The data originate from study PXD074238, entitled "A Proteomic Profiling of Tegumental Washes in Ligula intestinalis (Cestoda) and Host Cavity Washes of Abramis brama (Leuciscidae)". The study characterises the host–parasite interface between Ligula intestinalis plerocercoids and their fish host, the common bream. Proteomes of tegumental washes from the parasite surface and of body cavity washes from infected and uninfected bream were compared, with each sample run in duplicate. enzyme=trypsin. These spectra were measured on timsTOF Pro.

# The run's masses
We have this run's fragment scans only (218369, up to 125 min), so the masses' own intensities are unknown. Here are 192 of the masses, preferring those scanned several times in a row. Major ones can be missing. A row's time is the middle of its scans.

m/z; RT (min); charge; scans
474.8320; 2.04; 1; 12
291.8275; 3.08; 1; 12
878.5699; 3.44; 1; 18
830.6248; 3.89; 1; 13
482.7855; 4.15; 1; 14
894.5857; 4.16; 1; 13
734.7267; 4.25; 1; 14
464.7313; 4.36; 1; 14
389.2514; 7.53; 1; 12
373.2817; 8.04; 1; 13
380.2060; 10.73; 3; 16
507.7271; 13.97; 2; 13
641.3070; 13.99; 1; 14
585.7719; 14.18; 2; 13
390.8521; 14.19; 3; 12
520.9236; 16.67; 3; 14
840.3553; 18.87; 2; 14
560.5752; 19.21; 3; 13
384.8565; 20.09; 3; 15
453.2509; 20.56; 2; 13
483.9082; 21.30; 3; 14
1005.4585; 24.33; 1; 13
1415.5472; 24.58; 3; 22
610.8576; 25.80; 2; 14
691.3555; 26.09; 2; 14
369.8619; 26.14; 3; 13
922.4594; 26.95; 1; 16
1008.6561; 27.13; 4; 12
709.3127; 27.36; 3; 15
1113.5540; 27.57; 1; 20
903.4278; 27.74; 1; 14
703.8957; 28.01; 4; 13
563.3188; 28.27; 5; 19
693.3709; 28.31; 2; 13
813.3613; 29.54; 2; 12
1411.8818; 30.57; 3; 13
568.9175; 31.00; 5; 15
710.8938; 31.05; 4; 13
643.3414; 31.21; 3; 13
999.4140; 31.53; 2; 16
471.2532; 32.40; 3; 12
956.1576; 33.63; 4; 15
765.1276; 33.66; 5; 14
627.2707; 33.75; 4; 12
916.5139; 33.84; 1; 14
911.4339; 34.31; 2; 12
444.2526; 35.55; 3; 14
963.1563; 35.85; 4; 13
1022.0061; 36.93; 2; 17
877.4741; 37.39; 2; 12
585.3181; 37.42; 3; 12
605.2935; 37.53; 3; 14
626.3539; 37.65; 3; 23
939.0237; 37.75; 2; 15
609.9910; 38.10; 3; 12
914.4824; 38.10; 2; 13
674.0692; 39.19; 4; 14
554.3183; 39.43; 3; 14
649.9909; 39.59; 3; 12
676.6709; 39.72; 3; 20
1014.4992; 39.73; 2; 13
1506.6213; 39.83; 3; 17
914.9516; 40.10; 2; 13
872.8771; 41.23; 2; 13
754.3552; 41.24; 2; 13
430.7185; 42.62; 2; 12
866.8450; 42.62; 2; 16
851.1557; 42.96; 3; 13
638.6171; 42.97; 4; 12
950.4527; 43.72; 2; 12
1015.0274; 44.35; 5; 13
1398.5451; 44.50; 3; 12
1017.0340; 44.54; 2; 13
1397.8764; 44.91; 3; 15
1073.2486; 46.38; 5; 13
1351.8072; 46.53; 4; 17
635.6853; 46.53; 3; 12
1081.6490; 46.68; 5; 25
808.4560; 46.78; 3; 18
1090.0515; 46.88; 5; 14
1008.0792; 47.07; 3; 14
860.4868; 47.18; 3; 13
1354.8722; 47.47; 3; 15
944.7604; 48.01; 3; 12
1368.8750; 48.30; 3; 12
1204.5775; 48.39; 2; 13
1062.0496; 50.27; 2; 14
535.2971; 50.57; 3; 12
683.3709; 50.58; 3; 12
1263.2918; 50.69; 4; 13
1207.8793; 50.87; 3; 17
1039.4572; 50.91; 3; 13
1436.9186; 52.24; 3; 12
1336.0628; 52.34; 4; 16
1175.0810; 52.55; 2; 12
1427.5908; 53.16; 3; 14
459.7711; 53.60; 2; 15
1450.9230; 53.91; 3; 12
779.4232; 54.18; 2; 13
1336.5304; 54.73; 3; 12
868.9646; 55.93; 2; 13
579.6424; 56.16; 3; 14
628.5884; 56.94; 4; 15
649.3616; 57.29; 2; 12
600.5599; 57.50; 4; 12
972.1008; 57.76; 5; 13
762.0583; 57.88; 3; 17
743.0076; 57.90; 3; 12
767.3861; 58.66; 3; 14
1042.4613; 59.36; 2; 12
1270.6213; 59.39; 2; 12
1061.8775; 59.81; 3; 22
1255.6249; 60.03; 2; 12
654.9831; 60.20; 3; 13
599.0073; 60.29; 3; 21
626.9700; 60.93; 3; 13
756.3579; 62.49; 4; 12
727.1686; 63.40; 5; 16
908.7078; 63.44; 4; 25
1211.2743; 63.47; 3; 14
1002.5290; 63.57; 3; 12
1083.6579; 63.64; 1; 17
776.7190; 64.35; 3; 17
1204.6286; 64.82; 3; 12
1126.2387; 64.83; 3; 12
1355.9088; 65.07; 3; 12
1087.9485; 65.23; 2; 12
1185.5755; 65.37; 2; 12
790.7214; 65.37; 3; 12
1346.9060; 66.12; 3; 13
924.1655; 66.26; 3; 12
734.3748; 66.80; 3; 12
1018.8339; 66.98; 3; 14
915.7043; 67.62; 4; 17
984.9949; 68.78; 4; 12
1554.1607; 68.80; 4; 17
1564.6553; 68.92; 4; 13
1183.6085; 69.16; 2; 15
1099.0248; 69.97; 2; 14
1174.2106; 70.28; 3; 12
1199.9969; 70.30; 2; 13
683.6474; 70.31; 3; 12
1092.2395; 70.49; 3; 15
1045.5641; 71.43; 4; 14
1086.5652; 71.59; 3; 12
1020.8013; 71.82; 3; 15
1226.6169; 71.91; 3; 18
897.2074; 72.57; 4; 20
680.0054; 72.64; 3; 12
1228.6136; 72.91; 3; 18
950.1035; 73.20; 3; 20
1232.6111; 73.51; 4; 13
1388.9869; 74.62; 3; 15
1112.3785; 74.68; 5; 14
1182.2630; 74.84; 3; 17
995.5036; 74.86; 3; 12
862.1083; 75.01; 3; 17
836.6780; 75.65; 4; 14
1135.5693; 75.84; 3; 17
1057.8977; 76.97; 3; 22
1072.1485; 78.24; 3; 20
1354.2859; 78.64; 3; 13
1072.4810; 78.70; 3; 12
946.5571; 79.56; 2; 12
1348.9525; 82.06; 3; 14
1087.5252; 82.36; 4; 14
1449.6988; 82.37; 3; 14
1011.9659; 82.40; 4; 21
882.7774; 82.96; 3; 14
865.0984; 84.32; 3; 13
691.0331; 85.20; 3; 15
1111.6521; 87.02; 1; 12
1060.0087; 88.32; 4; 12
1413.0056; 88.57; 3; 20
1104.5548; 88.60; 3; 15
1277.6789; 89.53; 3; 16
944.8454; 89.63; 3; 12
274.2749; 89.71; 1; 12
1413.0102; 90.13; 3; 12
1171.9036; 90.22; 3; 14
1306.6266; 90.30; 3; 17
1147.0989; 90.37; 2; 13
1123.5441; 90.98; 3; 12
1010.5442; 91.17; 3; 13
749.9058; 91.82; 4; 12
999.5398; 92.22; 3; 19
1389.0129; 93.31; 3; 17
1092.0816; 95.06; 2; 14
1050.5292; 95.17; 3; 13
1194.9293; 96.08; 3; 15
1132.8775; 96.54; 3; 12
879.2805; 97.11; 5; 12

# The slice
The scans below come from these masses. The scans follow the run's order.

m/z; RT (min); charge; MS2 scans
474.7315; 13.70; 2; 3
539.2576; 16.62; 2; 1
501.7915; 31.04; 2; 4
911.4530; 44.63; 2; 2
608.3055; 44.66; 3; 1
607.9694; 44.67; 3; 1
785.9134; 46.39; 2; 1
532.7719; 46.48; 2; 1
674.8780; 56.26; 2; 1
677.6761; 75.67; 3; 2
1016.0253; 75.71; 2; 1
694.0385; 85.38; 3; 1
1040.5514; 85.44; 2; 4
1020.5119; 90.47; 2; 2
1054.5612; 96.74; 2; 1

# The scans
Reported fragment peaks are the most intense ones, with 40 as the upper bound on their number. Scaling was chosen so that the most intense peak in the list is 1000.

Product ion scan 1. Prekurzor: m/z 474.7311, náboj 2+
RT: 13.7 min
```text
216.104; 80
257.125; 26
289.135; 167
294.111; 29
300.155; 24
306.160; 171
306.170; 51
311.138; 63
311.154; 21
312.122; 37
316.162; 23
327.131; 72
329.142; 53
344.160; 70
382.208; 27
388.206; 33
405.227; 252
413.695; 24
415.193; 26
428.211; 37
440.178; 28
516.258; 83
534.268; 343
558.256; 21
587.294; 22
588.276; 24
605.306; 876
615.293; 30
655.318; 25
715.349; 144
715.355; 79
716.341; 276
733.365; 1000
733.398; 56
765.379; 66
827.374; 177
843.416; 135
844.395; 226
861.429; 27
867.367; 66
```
Best hit: SQQAEVMR
Reliability: very high
Also possible: none found
Labelled peaks: 257.125 internal QQ | 289.135 y2-NH3 | 300.155 internal AEV | 306.160 y2 | 316.162 a3 | 327.131 b3-NH3 | 344.160 b3 | 388.206 y3-NH3 | 405.227 y3 | 415.193 b4 | 428.211 internal QAEV | 516.258 y4-H2O | 534.268 y4 | 587.294 y5-H2O | 588.276 y5-NH3 | 605.306 y5 | 715.355 y6-H2O | 716.341 y6-NH3 | 733.365 y6 | 843.416 y7-H2O | 844.395 y7-NH3 | 861.429 y7

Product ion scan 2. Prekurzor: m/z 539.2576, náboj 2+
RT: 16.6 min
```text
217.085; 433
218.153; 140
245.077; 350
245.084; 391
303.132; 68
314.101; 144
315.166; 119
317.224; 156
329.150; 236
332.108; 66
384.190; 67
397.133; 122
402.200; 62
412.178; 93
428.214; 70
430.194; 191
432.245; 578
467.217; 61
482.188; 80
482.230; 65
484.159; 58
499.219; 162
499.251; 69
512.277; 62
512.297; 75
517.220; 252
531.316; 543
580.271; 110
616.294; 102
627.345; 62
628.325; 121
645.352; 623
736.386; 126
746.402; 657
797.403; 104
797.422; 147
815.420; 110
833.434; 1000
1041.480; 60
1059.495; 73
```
Best hit: DESTNVDVAK
Reliability: very high
Also possible: none found
Labelled peaks: 217.085 a2 | 218.153 y2 | 245.077 b2 | 303.132 internal STN | 314.101 b3-H2O | 315.166 internal TNV | 317.224 y3 | 332.108 b3 | 402.200 internal STNV | 428.214 internal NVDV | 430.194 internal TNVD | 432.245 y4 | 531.316 y5 | 627.345 y6-H2O | 628.325 y6-NH3 | 645.352 y6 | 746.402 y7 | 815.420 y8-H2O | 833.434 y8

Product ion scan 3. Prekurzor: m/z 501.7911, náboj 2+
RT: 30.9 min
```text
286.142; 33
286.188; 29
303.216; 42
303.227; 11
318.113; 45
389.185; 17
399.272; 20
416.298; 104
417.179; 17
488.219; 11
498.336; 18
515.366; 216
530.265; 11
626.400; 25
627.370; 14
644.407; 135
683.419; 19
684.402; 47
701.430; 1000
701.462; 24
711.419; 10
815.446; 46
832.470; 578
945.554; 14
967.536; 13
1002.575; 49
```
Best hit: MAVEGVLKR
Reliability: low
Also possible: MAVGEVLKR [low]
The order of two neighbouring residues is in doubt.
Labelled peaks under the best match: 286.142 internal VEG | 286.188 y2-NH3 | 303.216 y2 | 399.272 y3-NH3 | 416.298 y3 | 488.219 b5 | 498.336 y4-NH3 | 515.366 y4 | 683.419 y6-H2O | 684.402 y6-NH3 | 701.430 y6 | 1002.575 parent

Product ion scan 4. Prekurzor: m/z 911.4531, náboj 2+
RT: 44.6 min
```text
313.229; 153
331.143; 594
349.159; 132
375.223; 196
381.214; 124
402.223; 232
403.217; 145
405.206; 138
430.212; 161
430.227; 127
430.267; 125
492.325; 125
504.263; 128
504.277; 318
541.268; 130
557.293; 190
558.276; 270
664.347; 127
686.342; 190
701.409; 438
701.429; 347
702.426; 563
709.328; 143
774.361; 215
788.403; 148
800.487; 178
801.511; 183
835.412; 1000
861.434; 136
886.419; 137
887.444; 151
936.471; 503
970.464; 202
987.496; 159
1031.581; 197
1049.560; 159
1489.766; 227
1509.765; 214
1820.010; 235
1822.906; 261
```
Best hit: AQMVQQSLTPYAEDLK
Reliability: very high
Also possible: none found
Labelled peaks: 331.143 b3 | 375.223 y3 | 430.212 b4 | 430.227 internal QSLT | 504.263 y4 | 557.293 y5-H2O | 558.276 b5 | 686.342 b6 | 835.412 y7 | 936.471 y8 | 970.464 b9-NH3 | 987.496 b9 | 1049.560 y9

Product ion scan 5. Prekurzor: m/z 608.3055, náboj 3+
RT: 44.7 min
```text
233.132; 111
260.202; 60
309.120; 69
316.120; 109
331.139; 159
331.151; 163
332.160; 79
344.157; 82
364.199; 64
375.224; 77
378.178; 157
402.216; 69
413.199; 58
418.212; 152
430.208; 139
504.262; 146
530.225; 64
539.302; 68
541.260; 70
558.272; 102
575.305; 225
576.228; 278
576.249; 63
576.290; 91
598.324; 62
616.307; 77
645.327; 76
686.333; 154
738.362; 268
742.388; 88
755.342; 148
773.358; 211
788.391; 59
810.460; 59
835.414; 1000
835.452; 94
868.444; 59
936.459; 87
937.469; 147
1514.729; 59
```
Best hit: AQMVQQSLTPYAEDLK as its M+1 isotope
Reliability: very high
Also possible: none found
Labelled peaks: 331.139 b3 | 332.160 internal PYA | 344.157 internal QQS | 375.224 y3 | 402.216 a4 | 418.212 y7²⁺ | 430.208 b4 | 504.262 y4 | 558.272 b5 | 575.305 y5 | 576.228 internal PYAED | 686.333 b6 | 738.362 y6 | 755.342 b7-H2O | 773.358 b7 | 835.414 y7 | 868.444 b8-H2O | 936.459 y8 | 937.469 y8 isotope

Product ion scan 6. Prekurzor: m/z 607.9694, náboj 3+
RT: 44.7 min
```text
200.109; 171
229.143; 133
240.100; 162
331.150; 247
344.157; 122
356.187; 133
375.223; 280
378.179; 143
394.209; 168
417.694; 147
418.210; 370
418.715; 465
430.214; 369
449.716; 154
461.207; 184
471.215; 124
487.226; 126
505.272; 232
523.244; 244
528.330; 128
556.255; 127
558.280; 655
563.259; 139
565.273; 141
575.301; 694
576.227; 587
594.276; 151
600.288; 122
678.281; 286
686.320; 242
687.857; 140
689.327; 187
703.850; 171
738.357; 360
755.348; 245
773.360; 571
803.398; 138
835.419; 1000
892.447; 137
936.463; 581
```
The same neutral mass as scan 4, in a different charge state and at about the same time. The peaks in common include scan 4's b3, b4, b5, y3, y7 and y8.
Best hit: AQMVQQSLTPYAEDLK
Reliability: very high
Also possible: none found
Labelled peaks: 331.150 b3 | 344.157 internal QQS | 375.223 y3 | 418.210 y7²⁺ | 430.214 b4 | 558.280 b5 | 575.301 y5 | 576.227 internal PYAED | 686.320 b6 | 687.857 y12-H2O²⁺ | 738.357 y6 | 755.348 b7-H2O | 773.360 b7 | 803.398 y14-NH3²⁺ | 835.419 y7 | 936.463 y8

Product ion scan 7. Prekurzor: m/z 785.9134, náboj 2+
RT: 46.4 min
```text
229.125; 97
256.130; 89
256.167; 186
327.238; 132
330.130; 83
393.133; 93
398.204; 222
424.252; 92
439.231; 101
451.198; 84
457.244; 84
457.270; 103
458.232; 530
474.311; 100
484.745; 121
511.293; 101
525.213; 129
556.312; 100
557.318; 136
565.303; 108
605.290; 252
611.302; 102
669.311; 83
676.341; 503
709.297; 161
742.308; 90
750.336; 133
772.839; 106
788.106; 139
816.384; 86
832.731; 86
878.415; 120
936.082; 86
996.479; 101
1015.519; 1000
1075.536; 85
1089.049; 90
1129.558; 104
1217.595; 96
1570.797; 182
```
Best hit: IAAVSNPEIAFPGER
Reliability: high
Also possible: none found
Labelled peaks: 256.167 b3 | 398.204 internal VSNP | 424.252 b5-H2O | 458.232 y4 | 556.312 b6 | 676.341 y6 | 1015.519 y9 | 1129.558 y10

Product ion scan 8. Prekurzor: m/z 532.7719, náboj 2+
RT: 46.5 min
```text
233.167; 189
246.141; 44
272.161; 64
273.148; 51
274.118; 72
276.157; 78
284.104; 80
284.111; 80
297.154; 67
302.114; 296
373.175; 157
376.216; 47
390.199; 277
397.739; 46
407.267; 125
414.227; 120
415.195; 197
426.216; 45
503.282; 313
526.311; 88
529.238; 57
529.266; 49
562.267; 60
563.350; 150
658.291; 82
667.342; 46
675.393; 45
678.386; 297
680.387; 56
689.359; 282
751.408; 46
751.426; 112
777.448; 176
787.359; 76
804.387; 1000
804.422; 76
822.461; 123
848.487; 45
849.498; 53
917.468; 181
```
Best hit: FIDWINEK
Reliability: very high
Also possible: none found
Labelled peaks: 233.167 a2 | 274.118 internal DW-CO | 276.157 y2 | 302.114 internal DW | 373.175 y3-NH3 | 390.199 y3 | 415.195 internal IDW | 503.282 y4 | 529.238 internal DWIN | 562.267 b4 | 689.359 y5 | 787.359 y6-NH3 | 804.387 y6 | 917.468 y7

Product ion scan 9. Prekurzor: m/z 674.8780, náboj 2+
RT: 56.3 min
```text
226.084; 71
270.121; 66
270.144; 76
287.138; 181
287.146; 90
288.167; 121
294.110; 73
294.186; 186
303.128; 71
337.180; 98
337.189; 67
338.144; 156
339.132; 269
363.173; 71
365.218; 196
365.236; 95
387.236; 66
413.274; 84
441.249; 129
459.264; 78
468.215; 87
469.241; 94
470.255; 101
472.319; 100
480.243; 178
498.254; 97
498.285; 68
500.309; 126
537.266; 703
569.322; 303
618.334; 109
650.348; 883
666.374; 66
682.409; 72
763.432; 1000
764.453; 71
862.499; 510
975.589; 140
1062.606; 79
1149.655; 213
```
Best hit: AQSSLVLIGDAFK
Reliability: very high
Also possible: none found
Labelled peaks: 287.138 b3 | 294.186 y2 | 303.128 internal QSS | 365.218 y3 | 413.274 internal SLVL | 469.241 b5-H2O | 480.243 y4 | 537.266 y5 | 650.348 y6 | 666.374 parent-NH3²⁺ | 763.432 y7 | 862.499 y8 | 975.589 y9 | 1062.606 y10 | 1149.655 y11

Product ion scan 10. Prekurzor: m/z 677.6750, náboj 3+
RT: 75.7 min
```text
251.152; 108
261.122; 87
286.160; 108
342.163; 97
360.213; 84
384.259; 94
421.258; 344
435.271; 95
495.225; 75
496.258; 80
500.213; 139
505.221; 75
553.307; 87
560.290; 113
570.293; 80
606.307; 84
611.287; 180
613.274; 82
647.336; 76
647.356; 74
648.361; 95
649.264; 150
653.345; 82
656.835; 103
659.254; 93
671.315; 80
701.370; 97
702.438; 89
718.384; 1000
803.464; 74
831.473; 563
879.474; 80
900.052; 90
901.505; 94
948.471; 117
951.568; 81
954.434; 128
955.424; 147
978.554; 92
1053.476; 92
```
Best hit: HLGIPEAIFVEDVDAFMK
Reliability: very high
Also possible: none found
Labelled peaks: 251.152 b2 | 261.122 y2-NH3 | 421.258 b4 | 496.258 y4 | 611.287 y5 | 647.356 b6 | 718.384 b7 | 831.473 b8 | 954.434 y8 | 978.554 b9 | 1053.476 y9

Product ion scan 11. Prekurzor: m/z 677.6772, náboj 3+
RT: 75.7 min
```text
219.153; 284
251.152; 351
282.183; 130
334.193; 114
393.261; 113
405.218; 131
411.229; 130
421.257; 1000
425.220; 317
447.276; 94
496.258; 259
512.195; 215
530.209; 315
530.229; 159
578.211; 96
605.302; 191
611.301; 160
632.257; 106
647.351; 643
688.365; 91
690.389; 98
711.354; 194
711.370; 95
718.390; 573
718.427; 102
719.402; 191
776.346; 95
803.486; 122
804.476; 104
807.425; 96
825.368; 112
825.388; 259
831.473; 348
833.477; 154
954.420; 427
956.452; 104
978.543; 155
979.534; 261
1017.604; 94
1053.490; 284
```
Same precursor as scan 10 and at about the same time. Recurring here: scan 10's b4, b6, b7, b8, b9, y4, y8 and y9.
Best hit: HLGIPEAIFVEDVDAFMK
Reliability: very high
Also possible: none found
Labelled peaks: 251.152 b2 | 393.261 a4 | 421.257 b4 | 425.220 y3 | 496.258 y4 | 647.351 b6 | 718.390 b7 | 825.388 y7 | 831.473 b8 | 954.420 y8 | 978.543 b9 | 1053.490 y9

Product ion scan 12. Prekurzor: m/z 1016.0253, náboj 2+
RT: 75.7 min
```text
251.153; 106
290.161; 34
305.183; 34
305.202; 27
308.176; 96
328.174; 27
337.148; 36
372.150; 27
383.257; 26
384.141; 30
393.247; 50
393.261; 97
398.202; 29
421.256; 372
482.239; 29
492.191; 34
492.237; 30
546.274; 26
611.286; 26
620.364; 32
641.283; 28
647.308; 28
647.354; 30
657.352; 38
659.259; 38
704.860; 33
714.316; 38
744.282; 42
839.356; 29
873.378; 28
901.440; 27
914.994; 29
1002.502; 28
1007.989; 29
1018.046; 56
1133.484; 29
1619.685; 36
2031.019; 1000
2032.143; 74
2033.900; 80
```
Same neutral mass as scan 11, at another charge and at about the same time. The peaks in common include that scan's b2, b4 and b6.
Best hit: HLGIPEAIFVEDVDAFMK
Reliability: high
Also possible: none found
Labelled peaks: 251.153 b2 | 290.161 b3-H2O | 308.176 b3 | 393.261 a4 | 421.256 b4 | 611.286 y5 | 647.354 b6

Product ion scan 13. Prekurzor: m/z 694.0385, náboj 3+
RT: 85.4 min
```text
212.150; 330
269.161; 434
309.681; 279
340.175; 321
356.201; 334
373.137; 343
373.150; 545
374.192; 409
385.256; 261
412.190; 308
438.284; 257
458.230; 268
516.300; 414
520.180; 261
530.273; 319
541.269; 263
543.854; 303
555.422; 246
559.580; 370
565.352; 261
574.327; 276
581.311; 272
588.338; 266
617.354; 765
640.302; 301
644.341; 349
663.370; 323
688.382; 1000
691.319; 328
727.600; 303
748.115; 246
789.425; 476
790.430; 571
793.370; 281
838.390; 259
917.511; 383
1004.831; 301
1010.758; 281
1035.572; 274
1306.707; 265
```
Best hit: TDVLSLFPATFVTATMIPR
Reliability: high
Also possible: none found
Labelled peaks: 385.256 y3 | 516.300 y4 | 617.354 y5 | 644.341 y12-NH3²⁺ | 688.382 y6 | 789.425 y7 | 1035.572 y9

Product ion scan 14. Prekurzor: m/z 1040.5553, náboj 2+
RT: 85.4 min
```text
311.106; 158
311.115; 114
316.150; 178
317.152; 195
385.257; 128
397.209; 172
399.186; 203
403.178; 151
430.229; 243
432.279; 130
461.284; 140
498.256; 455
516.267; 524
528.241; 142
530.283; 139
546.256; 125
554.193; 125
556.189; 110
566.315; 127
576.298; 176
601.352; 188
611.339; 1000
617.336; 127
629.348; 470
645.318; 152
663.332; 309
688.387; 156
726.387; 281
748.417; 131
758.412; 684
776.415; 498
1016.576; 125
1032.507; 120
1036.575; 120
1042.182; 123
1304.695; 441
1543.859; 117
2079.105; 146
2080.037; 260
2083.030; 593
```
Best hit: TDVLSLFPATFVTATMIPR
Reliability: high
Also possible: none found
Labelled peaks: 316.150 b3 | 385.257 y3 | 498.256 b5-H2O | 516.267 b5 | 601.352 a6 | 611.339 b6-H2O | 617.336 y5 | 629.348 b6 | 688.387 y6 | 726.387 y13²⁺ | 748.417 a7 | 758.412 b7-H2O | 776.415 b7 | 1304.695 y12

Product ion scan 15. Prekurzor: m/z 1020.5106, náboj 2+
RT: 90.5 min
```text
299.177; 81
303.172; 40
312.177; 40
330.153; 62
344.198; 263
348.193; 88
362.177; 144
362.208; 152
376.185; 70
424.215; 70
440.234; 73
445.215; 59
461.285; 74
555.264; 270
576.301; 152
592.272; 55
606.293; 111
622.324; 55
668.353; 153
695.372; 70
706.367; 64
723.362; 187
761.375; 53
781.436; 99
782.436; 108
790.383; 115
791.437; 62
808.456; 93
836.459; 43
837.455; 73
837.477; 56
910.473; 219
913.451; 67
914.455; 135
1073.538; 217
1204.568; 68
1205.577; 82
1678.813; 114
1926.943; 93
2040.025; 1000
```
Best hit: ITFVDFIMYELLDQHR
Reliability: very high
Also possible: none found
Labelled peaks: 312.177 y2 | 344.198 b3-H2O | 348.193 internal TFV | 362.208 b3 | 376.185 internal DFI | 440.234 y3 | 461.285 b4 | 555.264 y4 | 576.301 b5 | 668.353 y5 | 695.372 a6 | 723.362 b6 | 781.436 y6 | 790.383 y12²⁺ | 808.456 a7 | 836.459 b7 | 910.473 y7 | 913.451 y14²⁺ | 1073.538 y8 | 1204.568 y9 | 1205.577 y9 isotope | 1678.813 y13 | 1926.943 y15 | 2040.025 parent

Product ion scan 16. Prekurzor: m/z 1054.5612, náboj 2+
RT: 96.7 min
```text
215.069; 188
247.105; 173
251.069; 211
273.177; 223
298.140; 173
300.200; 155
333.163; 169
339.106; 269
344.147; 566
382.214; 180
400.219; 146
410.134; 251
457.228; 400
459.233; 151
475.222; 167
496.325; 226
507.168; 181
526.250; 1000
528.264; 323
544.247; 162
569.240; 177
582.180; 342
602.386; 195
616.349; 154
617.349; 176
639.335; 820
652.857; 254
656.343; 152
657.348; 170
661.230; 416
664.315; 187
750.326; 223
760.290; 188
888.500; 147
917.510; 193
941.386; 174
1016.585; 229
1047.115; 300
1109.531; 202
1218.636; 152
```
Best hit: (fo)-TDVLSLFPATFVTATMIPR
Reliability: low
Also possible: none found
Labelled peaks: 344.147 b3 | 457.228 b4 | 526.250 b5-H2O | 617.349 y5 | 639.335 b6-H2O | 652.857 y12²⁺ | 657.348 b6 | 888.500 y8

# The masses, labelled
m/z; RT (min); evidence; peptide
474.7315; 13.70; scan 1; SQQAEVMR
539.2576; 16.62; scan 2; DESTNVDVAK
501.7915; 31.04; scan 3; MAVEGVLKR (uncertain)
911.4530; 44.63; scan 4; AQMVQQSLTPYAEDLK
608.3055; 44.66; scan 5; AQMVQQSLTPYAEDLK as its M+1 isotope
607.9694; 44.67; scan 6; AQMVQQSLTPYAEDLK
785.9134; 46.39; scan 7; IAAVSNPEIAFPGER
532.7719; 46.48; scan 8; FIDWINEK
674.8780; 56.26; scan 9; AQSSLVLIGDAFK
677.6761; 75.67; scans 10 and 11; HLGIPEAIFVEDVDAFMK
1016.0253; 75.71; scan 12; HLGIPEAIFVEDVDAFMK
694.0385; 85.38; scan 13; TDVLSLFPATFVTATMIPR
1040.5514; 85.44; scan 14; TDVLSLFPATFVTATMIPR
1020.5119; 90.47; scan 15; ITFVDFIMYELLDQHR
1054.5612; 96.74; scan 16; (fo)-TDVLSLFPATFVTATMIPR (only a guess)